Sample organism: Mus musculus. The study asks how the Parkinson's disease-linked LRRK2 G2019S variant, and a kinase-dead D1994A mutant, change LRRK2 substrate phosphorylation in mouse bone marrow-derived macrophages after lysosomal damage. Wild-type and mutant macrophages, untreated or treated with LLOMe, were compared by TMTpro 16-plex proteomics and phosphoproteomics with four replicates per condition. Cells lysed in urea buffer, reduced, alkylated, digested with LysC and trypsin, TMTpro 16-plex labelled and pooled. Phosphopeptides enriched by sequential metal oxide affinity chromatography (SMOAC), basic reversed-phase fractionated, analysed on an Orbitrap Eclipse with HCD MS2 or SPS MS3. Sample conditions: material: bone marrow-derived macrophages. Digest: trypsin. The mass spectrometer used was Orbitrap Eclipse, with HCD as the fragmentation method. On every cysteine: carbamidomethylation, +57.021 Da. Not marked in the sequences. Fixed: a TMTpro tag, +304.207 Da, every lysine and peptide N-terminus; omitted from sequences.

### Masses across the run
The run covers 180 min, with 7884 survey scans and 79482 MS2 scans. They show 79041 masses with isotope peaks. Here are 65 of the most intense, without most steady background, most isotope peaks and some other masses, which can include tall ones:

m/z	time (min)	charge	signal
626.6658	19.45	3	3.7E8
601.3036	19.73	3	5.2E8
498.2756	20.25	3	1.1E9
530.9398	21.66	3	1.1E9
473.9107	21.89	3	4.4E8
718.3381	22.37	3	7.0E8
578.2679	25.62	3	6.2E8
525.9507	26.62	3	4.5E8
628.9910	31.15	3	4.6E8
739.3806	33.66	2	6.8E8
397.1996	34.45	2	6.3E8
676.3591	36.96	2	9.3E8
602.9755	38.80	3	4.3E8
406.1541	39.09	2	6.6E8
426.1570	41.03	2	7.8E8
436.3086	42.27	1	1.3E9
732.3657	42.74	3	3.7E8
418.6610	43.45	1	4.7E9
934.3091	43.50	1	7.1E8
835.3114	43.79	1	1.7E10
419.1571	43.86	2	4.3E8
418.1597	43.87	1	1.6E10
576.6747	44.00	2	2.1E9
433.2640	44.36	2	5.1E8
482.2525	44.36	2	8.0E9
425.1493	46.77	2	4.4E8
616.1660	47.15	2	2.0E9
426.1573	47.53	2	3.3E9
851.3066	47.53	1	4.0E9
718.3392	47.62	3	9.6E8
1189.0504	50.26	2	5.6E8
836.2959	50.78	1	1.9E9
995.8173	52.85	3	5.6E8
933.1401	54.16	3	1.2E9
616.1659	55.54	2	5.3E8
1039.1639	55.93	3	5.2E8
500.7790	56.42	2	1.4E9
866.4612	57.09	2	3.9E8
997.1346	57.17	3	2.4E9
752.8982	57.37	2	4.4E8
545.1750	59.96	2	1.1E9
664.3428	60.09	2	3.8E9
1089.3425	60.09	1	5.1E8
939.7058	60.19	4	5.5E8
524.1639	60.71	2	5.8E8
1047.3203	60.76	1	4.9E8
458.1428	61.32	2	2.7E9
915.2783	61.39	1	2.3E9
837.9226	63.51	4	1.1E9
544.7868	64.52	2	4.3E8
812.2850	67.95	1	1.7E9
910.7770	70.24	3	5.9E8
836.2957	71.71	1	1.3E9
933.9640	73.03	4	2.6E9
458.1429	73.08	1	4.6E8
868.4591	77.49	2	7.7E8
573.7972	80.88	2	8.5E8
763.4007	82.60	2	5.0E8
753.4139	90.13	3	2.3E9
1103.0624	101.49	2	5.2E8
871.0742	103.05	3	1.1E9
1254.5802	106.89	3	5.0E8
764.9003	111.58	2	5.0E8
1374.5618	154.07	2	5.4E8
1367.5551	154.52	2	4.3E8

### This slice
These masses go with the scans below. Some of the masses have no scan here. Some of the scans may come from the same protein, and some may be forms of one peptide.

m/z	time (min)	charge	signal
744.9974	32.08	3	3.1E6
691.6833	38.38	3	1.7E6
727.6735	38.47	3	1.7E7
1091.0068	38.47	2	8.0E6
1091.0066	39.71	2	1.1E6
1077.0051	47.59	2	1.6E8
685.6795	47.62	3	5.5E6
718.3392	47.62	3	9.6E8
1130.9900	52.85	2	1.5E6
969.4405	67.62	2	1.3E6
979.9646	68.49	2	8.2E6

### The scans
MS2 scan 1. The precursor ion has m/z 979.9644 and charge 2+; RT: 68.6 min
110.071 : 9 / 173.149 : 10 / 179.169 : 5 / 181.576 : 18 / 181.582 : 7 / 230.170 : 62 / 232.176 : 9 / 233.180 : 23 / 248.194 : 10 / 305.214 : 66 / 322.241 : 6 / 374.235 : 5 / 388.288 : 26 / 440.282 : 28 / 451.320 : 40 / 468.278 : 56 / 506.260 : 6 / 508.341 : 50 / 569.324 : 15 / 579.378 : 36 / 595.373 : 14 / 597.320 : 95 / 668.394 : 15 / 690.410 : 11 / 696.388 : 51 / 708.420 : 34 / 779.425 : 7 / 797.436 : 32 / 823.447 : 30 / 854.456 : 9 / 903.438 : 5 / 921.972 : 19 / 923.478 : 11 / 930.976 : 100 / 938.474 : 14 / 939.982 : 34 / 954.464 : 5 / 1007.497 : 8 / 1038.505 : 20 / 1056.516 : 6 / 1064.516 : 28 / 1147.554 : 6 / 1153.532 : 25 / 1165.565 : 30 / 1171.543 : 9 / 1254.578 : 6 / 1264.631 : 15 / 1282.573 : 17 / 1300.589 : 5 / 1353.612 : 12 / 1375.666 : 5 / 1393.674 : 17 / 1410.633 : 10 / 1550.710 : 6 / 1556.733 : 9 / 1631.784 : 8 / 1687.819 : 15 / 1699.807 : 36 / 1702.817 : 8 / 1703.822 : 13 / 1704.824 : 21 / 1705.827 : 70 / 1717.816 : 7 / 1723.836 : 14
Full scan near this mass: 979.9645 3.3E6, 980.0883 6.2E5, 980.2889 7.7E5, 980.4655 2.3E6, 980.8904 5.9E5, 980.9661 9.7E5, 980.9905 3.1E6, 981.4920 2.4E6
Proposed sequence: YEVTGS(ph)DDEAGK (prob. 0.99)
Annotation: 305.214 (whole tag), 440.282 (a1), 451.320 (y1), 468.278 (b1), 508.341 (y2), 569.324 (a2), 579.378 (y3), 597.320 (b2), 668.394 (a3), 690.410 (y4-H2O), 696.388 (b3), 708.420 (y4), 779.425 (b4-H2O), 797.436 (b4), 823.447 (y5), 854.456 (b5), 923.478 (b6-H3PO4), 930.976 (precursor-H3PO4++), 938.474 (y6), 1007.497 (y7-H3PO4), 1038.505 (b7-H3PO4), 1064.516 (y8-H3PO4), 1153.532 (b8-H3PO4), 1165.565 (y9-H3PO4), 1264.631 (y10-H3PO4), 1282.573 (b9-H3PO4), 1353.612 (b10-H3PO4), 1393.674 (y11-H3PO4), 1410.633 (b11-H3PO4)

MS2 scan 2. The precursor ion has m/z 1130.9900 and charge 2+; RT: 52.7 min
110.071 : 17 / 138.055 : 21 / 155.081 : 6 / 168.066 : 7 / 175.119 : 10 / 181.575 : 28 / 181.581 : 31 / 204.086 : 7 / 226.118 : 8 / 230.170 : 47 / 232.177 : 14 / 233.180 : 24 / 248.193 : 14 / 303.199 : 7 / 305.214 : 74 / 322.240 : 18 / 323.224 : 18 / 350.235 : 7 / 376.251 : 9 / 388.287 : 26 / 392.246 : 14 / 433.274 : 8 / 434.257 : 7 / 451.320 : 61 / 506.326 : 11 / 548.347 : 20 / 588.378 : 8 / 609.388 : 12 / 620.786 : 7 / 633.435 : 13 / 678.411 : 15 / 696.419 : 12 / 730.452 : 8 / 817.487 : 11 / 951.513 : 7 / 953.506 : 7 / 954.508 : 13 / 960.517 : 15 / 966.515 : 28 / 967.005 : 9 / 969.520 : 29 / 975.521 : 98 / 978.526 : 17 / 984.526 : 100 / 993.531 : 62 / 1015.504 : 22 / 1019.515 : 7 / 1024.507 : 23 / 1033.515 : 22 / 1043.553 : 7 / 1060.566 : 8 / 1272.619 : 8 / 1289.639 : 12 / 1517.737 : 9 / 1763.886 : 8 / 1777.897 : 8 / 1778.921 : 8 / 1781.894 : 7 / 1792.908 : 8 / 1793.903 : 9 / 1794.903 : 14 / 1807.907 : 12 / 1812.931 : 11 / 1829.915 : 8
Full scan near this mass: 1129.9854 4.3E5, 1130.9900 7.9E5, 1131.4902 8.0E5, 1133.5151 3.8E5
Proposed sequence: SRLS(ph)SSS(ph)S(ph)NDSGTK (prob. 0.10); or SRLS(ph)SS(ph)S(ph)SNDSGTK (prob. 0.05); or SRLS(ph)SS(ph)SS(ph)NDSGTK (prob. 0.05); or SRLSS(ph)SS(ph)S(ph)NDSGTK (prob. 0.05)
The peaks do not settle the modification site.
Annotation for the first candidate: 305.214 (whole tag), 392.246 (b1), 451.320 (y1), 548.347 (b2), 609.388 (y3), 633.435 (a3), 678.411 (y4-H2O), 696.419 (y4), 730.452 (b4-H3PO4), 817.487 (b5-H3PO4)

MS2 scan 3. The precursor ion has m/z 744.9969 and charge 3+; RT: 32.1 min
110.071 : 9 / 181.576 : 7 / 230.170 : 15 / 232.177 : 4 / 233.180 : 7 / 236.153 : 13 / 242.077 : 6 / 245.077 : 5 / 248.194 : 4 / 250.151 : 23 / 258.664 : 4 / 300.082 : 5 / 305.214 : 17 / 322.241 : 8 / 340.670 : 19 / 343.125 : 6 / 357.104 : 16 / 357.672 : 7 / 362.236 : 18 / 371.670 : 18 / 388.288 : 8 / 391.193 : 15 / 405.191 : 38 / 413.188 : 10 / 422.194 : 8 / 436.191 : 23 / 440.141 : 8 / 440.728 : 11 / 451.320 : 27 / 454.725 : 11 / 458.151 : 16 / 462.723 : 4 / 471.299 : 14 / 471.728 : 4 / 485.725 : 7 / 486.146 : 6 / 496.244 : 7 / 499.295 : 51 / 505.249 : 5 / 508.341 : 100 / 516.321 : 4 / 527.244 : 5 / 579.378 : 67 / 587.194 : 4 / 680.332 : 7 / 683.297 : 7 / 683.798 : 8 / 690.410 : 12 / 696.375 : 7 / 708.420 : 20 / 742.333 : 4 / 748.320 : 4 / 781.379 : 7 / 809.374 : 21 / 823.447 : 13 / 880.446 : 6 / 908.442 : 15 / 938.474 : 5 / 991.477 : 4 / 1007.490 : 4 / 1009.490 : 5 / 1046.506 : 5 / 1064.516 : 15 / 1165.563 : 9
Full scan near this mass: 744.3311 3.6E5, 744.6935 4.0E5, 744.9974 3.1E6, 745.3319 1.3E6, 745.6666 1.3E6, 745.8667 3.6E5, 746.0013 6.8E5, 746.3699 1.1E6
Against scan 1, this peptide measures about 274.05 Da heavier. The peaks in common include scan 1's y1, y2, y3, y4, y5 and y6.
Proposed sequence: GHY(ph)EVTGS(ph)DDEAGK (prob. 0.70); or GHY(ph)EVT(ph)GSDDEAGK (prob. 0.25)
The peaks do not settle the modification site.
Annotation for the first candidate: 110.071 (Imm-H), 245.077 (DE internal), 250.151 (b2++), 305.214 (whole tag), 362.236 (b1), 371.670 (b3++), 436.191 (b4++), 451.320 (y1), 471.299 (a2), 485.725 (b5++), 499.295 (b2), 508.341 (y2), 527.244 (b6-H2O++), 579.378 (y3), 690.410 (y4-H2O), 708.420 (y4), 823.447 (y5), 938.474 (y6), 1007.490 (y7-H3PO4), 1064.516 (y8-H3PO4), 1165.563 (y9-H3PO4)

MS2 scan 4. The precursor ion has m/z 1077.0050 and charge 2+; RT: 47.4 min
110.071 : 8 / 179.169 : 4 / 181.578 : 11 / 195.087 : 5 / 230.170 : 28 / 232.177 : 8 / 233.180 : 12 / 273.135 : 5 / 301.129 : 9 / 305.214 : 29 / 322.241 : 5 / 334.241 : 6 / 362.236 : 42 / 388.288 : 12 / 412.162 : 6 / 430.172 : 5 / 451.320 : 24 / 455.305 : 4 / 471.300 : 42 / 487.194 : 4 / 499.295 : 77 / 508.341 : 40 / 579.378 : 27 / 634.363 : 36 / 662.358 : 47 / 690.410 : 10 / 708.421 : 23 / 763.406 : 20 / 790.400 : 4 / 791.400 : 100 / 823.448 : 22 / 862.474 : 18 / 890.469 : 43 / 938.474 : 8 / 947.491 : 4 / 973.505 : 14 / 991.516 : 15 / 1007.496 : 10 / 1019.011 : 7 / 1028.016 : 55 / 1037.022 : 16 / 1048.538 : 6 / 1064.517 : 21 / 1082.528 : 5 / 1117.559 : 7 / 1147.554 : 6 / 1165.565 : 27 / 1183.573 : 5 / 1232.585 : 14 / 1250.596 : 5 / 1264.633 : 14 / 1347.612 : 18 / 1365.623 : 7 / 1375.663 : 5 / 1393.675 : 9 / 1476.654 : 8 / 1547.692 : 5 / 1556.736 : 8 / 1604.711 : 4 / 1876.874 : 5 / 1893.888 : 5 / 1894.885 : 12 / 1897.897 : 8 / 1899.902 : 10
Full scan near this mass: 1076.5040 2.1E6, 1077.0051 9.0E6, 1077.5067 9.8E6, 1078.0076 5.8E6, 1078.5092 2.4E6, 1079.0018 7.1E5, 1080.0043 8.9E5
Against scan 1, the neutral mass is about 194.08 Da heavier. Shared peaks include scan 1's y1, y2, y3, y4, y5 and y6. Shifted by that mass: that scan's b1 to 662.358 (b3 here), b2 to 791.400 (b4 here), b3 to 890.469 (b5 here), b4 to 991.516 (b6 here), b5 to 1048.538 (b7 here).
Proposed sequence: GHYEVTGS(ph)DDEAGK (prob. 0.99)
Annotation: 110.071 (Imm-H), 273.135 (HY-CO internal), 301.129 (HY internal), 305.214 (whole tag), 334.241 (a1), 362.236 (b1), 412.162 (HYE-H2O internal), 430.172 (HYE internal), 451.320 (y1), 471.300 (a2), 499.295 (b2), 508.341 (y2), 579.378 (y3), 634.363 (a3), 662.358 (b3), 690.410 (y4-H2O), 708.421 (y4), 763.406 (a4), 791.400 (b4), 823.448 (y5), 862.474 (a5), 890.469 (b5), 938.474 (y6), 973.505 (b6-H2O), 991.516 (b6), 1007.496 (y7-H3PO4), 1028.016 (precursor-H3PO4++), 1048.538 (b7), 1064.517 (y8-H3PO4), 1117.559 (b8-H3PO4), 1165.565 (y9-H3PO4), 1232.585 (b9-H3PO4), 1264.633 (y10-H3PO4), 1347.612 (b10-H3PO4), 1393.675 (y11-H3PO4), 1476.654 (b11-H3PO4), 1547.692 (b12-H3PO4), 1556.736 (y12-H3PO4), 1604.711 (b13-H3PO4)

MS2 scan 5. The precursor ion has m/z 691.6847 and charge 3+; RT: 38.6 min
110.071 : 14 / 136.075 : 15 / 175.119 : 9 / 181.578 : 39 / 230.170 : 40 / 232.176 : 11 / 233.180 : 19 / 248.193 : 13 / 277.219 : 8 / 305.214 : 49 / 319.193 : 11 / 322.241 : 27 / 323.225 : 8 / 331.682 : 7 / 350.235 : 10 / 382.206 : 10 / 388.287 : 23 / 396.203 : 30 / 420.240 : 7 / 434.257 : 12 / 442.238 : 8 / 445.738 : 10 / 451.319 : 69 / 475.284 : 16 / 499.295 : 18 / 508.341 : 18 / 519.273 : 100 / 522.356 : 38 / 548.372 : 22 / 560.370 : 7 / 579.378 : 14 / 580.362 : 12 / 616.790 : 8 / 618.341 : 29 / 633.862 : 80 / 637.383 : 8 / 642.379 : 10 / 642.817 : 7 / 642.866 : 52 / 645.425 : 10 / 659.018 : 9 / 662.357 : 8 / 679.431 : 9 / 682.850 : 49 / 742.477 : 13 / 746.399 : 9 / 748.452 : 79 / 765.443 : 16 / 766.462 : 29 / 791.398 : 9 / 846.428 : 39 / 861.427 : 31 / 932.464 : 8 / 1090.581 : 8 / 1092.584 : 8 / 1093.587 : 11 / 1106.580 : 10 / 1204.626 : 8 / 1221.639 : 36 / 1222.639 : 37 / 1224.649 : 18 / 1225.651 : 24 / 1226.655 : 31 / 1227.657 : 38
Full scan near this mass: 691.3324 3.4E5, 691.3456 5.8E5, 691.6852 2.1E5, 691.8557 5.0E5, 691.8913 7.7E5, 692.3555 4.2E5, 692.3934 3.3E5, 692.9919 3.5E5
Compared with scan 4, this peptide measures about 79.96 Da lighter. Shared peaks include scan 4's b2, b3, b4, y1, y2 and y3.
Proposed sequence: GHYEVTGSDDEAGK (prob. 0.99)
Annotation: 110.071 (Imm-H), 136.075 (Imm-Y), 305.214 (whole tag), 331.682 (b3++), 396.203 (b4++), 445.738 (b5++), 451.319 (y1), 499.295 (b2), 508.341 (y2), 579.378 (y3), 616.790 (b9-H2O++), 662.357 (b3), 791.398 (b4)

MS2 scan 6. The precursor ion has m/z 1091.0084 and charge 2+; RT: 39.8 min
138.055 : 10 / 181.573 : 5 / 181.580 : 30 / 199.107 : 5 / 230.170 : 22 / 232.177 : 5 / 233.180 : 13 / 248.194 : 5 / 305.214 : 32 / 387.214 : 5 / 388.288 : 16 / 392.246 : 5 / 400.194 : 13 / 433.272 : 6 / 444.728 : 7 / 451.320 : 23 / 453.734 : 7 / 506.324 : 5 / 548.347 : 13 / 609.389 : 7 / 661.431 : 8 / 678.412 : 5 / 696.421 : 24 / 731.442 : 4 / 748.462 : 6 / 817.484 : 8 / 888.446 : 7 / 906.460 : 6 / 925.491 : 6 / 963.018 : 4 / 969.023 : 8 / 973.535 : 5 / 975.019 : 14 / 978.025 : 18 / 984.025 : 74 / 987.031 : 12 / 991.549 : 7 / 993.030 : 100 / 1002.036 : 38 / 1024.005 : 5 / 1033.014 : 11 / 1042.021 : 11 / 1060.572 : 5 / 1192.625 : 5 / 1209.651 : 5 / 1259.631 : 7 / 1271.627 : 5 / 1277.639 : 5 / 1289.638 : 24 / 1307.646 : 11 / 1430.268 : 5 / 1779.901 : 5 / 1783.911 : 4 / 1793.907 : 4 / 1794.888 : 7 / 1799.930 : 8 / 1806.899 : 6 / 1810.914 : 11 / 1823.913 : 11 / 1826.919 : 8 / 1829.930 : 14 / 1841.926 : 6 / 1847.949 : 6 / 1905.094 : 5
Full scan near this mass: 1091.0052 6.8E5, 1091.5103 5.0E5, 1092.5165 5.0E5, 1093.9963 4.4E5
Proposed sequence: SRLSS(ph)SSS(ph)NDSGTK (prob. 0.35); or SRLSSSS(ph)S(ph)NDSGTK (prob. 0.25); or SRLSSS(ph)SS(ph)NDSGTK (prob. 0.15); or SRLSS(ph)SSSNDS(ph)GTK (prob. 0.05)
The peaks do not settle the modification site.
Annotation for the first candidate: 305.214 (whole tag), 392.246 (b1), 451.320 (y1), 548.347 (b2), 609.389 (y3), 661.431 (b3), 678.412 (y4-H2O), 696.421 (y4), 731.442 (b4-NH3), 748.462 (b4), 817.484 (b5-H3PO4), 925.491 (y6), 991.549 (b7-H3PO4), 1042.021 (precursor-H3PO4++)

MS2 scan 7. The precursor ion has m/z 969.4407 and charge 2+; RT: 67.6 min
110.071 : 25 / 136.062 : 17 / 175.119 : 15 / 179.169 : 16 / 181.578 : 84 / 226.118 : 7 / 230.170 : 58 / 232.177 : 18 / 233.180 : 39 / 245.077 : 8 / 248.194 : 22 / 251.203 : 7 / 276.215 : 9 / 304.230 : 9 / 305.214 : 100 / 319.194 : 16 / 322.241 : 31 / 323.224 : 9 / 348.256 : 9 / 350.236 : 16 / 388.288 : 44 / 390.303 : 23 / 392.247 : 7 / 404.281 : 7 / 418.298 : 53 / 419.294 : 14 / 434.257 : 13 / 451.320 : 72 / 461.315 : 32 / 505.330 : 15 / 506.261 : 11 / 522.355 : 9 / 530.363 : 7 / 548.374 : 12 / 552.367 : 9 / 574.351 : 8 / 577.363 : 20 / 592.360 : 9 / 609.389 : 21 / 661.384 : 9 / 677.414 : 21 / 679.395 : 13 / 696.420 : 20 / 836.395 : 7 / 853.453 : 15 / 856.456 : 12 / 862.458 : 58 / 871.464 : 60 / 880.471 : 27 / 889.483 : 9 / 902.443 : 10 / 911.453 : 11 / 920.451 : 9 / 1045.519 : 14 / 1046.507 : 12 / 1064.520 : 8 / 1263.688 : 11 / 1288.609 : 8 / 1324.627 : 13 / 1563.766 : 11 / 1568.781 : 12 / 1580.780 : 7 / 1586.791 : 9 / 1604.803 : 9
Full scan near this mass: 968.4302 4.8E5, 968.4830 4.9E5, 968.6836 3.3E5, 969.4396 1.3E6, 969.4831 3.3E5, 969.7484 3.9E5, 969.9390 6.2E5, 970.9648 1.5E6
Proposed sequence: LSSSS(ph)S(ph)NDSGTK (prob. 0.70); or LSSSS(ph)SNDS(ph)GTK (prob. 0.10); or LSSS(ph)S(ph)SNDSGTK (prob. 0.05); or LSSSSS(ph)NDS(ph)GTK (prob. 0.05)
The peaks do not settle the modification site.
Annotation for the first candidate: 305.214 (whole tag), 390.303 (a1), 418.298 (b1), 451.320 (y1), 505.330 (b2), 552.367 (y2), 574.351 (b3-H2O), 592.360 (b3), 609.389 (y3), 661.384 (b4-H2O), 679.395 (b4), 696.420 (y4), 920.451 (precursor-H3PO4++)

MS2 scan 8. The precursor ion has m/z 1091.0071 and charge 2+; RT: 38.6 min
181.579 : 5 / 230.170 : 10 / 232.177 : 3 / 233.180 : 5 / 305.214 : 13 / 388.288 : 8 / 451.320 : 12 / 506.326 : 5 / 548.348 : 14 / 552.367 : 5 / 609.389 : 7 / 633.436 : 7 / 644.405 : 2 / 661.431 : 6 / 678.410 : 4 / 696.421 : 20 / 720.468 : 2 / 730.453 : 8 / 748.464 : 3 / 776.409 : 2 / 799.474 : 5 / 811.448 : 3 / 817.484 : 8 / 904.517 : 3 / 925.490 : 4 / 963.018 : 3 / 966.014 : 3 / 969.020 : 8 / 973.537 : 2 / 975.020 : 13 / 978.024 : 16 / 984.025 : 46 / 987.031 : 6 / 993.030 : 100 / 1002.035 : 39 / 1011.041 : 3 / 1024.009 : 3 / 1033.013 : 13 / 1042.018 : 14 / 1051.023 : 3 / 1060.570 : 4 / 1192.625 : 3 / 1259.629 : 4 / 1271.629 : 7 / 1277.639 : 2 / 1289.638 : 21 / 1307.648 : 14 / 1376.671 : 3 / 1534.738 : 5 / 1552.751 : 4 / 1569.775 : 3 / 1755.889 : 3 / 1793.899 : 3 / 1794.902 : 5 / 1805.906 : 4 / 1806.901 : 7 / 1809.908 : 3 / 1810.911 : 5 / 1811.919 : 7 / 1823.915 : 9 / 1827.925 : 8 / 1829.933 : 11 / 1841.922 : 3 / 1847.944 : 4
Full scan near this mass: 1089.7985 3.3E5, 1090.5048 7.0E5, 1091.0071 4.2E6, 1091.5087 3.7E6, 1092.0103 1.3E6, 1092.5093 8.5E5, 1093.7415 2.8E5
Proposed sequence: SRLSS(ph)SSS(ph)NDSGTK (prob. 0.30); or SRLSS(ph)SS(ph)SNDSGTK (prob. 0.25); or SRLSSS(ph)S(ph)SNDSGTK (prob. 0.15); or SRLSSS(ph)SS(ph)NDSGTK (prob. 0.10)
The peaks do not settle the modification site.
Annotation for the first candidate: 305.214 (whole tag), 451.320 (y1), 548.348 (b2), 552.367 (y2), 609.389 (y3), 633.436 (a3), 644.405 (b3-NH3), 661.431 (b3), 678.410 (y4-H2O), 696.421 (y4), 720.468 (a4), 730.453 (b4-H2O), 748.464 (b4), 811.448 (y5), 817.484 (b5-H3PO4), 904.517 (b6-H3PO4), 925.490 (y6), 1042.018 (precursor-H3PO4++)

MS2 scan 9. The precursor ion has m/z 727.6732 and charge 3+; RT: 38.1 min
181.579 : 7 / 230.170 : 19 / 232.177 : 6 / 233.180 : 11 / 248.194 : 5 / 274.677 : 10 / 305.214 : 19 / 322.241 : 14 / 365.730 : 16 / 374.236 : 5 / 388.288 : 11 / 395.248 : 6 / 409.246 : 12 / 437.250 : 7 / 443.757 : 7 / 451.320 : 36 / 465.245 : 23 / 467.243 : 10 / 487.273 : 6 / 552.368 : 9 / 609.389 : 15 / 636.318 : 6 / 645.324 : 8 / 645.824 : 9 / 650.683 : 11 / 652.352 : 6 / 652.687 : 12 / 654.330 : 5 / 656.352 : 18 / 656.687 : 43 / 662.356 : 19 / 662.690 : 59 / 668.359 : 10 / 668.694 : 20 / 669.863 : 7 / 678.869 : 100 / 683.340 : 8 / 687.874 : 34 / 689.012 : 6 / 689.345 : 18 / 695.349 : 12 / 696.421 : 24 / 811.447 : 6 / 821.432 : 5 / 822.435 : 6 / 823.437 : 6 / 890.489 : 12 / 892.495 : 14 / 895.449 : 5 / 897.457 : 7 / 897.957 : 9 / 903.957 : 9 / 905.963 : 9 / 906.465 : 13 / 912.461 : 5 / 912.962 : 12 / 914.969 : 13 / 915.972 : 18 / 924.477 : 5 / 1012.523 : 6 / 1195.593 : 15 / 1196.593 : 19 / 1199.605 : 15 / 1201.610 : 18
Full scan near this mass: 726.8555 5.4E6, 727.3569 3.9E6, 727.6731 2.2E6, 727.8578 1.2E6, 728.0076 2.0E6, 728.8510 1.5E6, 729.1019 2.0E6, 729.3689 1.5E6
Proposed sequence: SRLS(ph)SSS(ph)SNDSGTK (prob. 0.30); or SRLS(ph)SS(ph)SSNDSGTK (prob. 0.25); or S(ph)RLSSSS(ph)SNDSGTK (prob. 0.15); or S(ph)RLSSS(ph)SSNDSGTK (prob. 0.10)
The peaks do not settle the modification site.
Annotation for the first candidate: 274.677 (b2++), 305.214 (whole tag), 365.730 (b4-H3PO4++), 409.246 (b5-H3PO4++), 451.320 (y1), 552.368 (y2), 609.389 (y3), 696.421 (y4), 811.447 (y5), 897.457 (b5-H2O), 1012.523 (y7)

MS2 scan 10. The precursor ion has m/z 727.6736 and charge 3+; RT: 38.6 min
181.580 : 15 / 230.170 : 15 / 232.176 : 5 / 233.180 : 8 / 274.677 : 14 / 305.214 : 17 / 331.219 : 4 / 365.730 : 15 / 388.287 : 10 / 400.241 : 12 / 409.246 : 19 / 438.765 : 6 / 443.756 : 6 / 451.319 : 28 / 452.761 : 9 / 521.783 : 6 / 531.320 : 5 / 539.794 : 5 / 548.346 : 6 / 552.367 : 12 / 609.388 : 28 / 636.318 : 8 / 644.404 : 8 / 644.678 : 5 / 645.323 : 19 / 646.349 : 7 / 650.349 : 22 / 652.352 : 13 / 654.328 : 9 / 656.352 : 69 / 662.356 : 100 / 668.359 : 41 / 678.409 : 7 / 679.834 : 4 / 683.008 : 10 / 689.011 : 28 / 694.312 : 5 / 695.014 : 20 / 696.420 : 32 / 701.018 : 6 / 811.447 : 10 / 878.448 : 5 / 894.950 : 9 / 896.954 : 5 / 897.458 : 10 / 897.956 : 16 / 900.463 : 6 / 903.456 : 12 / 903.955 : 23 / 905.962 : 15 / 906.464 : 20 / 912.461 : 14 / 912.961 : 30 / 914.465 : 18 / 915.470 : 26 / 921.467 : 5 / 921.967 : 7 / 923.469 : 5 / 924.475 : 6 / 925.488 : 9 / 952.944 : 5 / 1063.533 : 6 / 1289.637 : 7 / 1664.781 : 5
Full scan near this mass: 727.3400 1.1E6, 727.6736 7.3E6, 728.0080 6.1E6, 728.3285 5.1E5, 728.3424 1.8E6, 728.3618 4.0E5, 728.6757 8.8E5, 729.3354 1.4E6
Proposed sequence: SRLS(ph)SSSS(ph)NDSGTK (prob. 0.50); or SRLS(ph)SSS(ph)SNDSGTK (prob. 0.40)
The peaks do not settle the modification site.
Annotation for the first candidate: 274.677 (b2++), 305.214 (whole tag), 331.219 (b3++), 365.730 (b4-H3PO4++), 409.246 (b5-H3PO4++), 451.319 (y1), 452.761 (b6-H3PO4++), 531.320 (b2-NH3), 548.346 (b2), 552.367 (y2), 609.388 (y3), 644.404 (b3-NH3), 678.409 (y4-H2O), 694.312 (b10-H3PO4++), 695.014 (precursor-H3PO4+++), 696.420 (y4), 811.447 (y5), 897.458 (b5-H2O), 925.488 (y6)

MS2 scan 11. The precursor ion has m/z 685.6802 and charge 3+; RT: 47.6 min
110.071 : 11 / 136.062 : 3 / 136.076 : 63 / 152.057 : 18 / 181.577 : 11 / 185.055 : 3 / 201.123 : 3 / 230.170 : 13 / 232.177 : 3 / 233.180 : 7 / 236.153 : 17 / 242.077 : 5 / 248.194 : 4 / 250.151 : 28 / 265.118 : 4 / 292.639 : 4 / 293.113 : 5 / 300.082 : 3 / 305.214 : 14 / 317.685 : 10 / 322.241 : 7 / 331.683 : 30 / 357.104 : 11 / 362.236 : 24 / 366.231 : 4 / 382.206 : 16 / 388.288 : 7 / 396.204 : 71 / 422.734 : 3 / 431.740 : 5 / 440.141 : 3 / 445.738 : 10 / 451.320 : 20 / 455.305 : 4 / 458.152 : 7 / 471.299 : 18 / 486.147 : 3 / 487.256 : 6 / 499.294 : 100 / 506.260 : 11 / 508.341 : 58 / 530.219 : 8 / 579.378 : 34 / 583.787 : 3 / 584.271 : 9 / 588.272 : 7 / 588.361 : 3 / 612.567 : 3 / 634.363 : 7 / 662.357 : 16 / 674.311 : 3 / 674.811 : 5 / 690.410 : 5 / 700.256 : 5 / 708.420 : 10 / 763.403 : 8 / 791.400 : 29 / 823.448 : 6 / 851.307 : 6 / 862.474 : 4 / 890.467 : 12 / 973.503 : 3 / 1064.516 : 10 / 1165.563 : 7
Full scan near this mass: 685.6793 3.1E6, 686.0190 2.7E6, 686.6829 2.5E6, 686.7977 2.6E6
Compared with scan 5, the neutral mass is about 18.01 Da lighter. The peaks in common include that scan's b3, b3++, b4, b4++, b5++, y1, y2 and y3.
Proposed sequence: GHYEVTGS(-h2o)DDEAGK (prob. 0.65); or GHYEVT(-h2o)GSDDEAGK (prob. 0.15)
The peaks do not settle the modification site.
Annotation for the first candidate: 110.071 (Imm-H), 136.076 (Imm-Y), 185.055 (S(-h2o)D internal), 201.123 (VT internal), 242.077 (GS(-h2o)D internal), 250.151 (b2++), 265.118 (YE-CO internal), 293.113 (YE internal), 300.082 (S(-h2o)DD internal), 305.214 (whole tag), 331.683 (b3++), 357.104 (GS(-h2o)DD internal), 362.236 (b1), 396.204 (b4++), 445.738 (b5++), 451.320 (y1), 471.299 (a2), 487.256 (b6-H2O++), 499.294 (b2), 508.341 (y2), 579.378 (y3), 634.363 (a3), 662.357 (b3), 674.311 (b10++), 674.811 (b10++ isotope), 690.410 (y4-H2O), 708.420 (y4), 763.403 (a4), 791.400 (b4), 823.448 (y5), 862.474 (a5), 890.467 (b5), 973.503 (b6-H2O), 1064.516 (y8), 1165.563 (y9)

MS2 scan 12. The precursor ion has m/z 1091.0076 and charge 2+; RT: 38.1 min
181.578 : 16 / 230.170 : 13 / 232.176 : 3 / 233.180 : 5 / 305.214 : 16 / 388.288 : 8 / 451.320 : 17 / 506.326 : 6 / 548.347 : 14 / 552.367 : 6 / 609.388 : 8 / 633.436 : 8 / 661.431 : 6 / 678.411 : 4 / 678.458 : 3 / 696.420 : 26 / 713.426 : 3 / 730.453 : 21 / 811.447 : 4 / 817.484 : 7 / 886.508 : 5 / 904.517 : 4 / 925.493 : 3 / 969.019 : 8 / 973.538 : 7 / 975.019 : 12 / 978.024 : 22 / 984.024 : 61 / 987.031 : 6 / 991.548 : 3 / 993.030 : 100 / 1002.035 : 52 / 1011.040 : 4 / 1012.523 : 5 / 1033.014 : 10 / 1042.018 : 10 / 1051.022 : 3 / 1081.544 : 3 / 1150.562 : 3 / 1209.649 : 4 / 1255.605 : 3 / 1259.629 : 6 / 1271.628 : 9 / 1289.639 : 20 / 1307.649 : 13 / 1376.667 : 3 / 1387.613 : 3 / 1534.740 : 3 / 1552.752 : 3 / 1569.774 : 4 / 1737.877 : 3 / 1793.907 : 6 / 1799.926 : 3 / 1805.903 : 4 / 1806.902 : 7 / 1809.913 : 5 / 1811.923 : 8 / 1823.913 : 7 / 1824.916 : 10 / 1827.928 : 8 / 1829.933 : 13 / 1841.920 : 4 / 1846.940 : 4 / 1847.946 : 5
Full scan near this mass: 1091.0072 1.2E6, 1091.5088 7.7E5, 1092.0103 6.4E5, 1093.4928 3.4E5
Proposed sequence: SRLS(ph)SSS(ph)SNDSGTK (prob. 0.60); or SRLS(ph)SSSS(ph)NDSGTK (prob. 0.30)
The peaks do not settle the modification site.
Annotation for the first candidate: 305.214 (whole tag), 451.320 (y1), 548.347 (b2), 552.367 (y2), 609.388 (y3), 633.436 (a3), 661.431 (b3), 678.411 (y4-H2O), 696.420 (y4), 730.453 (b4-H3PO4), 811.447 (y5), 817.484 (b5-H3PO4), 904.517 (b6-H3PO4), 925.493 (y6), 1012.523 (y7), 1042.018 (precursor-H3PO4++), 1081.544 (y8-H3PO4), 1255.605 (y10-H3PO4), 1387.613 (b10-H3PO4)

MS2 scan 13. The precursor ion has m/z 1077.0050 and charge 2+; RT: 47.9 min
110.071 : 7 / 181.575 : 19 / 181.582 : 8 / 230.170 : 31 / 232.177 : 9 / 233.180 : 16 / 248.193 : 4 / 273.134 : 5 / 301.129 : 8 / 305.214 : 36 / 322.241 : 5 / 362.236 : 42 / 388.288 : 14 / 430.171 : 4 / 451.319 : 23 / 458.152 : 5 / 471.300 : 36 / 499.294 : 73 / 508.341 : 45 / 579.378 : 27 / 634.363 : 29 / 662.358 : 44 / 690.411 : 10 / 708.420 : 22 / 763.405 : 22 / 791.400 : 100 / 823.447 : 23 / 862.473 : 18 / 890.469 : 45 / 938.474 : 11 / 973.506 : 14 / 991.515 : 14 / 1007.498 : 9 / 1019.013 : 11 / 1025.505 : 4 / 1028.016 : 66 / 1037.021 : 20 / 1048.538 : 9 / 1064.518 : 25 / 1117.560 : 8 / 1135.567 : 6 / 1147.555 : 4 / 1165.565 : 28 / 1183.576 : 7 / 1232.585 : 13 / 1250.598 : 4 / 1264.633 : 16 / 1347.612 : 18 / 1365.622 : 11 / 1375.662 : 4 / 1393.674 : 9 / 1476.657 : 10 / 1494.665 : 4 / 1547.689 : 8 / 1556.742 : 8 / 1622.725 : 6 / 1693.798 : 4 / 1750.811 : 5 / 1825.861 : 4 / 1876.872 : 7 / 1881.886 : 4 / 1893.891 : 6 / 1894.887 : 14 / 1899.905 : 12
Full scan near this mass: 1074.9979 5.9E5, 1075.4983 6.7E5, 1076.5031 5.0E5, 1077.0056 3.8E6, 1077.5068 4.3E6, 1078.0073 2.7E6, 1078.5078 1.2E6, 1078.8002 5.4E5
The same precursor as scan 4. The peaks in common include that scan's b6, b7, y1, y2, y3, y4, y5 and y6.
Proposed sequence: GHYEVTGS(ph)DDEAGK (prob. 0.99)
Annotation: 110.071 (Imm-H), 273.134 (HY-CO internal), 301.129 (HY internal), 305.214 (whole tag), 362.236 (b1), 430.171 (HYE internal), 451.319 (y1), 471.300 (a2), 499.294 (b2), 508.341 (y2), 579.378 (y3), 634.363 (a3), 662.358 (b3), 690.411 (y4-H2O), 708.420 (y4), 763.405 (a4), 791.400 (b4), 823.447 (y5), 862.473 (a5), 890.469 (b5), 938.474 (y6), 973.506 (b6-H2O), 991.515 (b6), 1007.498 (y7-H3PO4), 1028.016 (precursor-H3PO4++), 1048.538 (b7), 1064.518 (y8-H3PO4), 1117.560 (b8-H3PO4), 1165.565 (y9-H3PO4), 1232.585 (b9-H3PO4), 1264.633 (y10-H3PO4), 1347.612 (b10-H3PO4), 1393.674 (y11-H3PO4), 1476.657 (b11-H3PO4), 1547.689 (b12-H3PO4), 1556.742 (y12-H3PO4), 1693.798 (y13-H3PO4)

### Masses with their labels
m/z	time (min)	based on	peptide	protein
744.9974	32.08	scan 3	GHY(ph)EVTGS(ph)DDEAGK (site uncertain)	Ahnak
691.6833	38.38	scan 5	GHYEVTGSDDEAGK	Ahnak
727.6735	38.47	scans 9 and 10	SRLS(ph)SSSS(ph)NDSGTK (site uncertain)	Ahnak
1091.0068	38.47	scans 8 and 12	SRLS(ph)SSS(ph)SNDSGTK (site uncertain)	Ahnak
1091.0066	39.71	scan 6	SRLSS(ph)SSS(ph)NDSGTK (only a guess)	Ahnak, if the peptide is right
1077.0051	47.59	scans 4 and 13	GHYEVTGS(ph)DDEAGK	Ahnak
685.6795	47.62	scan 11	GHYEVTGS(-h2o)DDEAGK (site uncertain)	Ahnak
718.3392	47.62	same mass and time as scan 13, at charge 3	GHYEVTGS(ph)DDEAGK	Ahnak
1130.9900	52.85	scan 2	SRLS(ph)SSS(ph)S(ph)NDSGTK (only a guess)	Ahnak, if the peptide is right
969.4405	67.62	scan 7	LSSSS(ph)S(ph)NDSGTK (site uncertain)	Ahnak
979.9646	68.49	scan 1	YEVTGS(ph)DDEAGK	Ahnak

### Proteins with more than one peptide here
- Scans 1, 3, 4, 5, 7, 10, 11, 12 and 13: 4 peptides of AHNAK nucleoprotein (Ahnak, E9Q616). These scans cover residues 5600-5613 and 5626-5639 of its 5656 residues. Scans 2, 6, 8 and 9 may belong here too.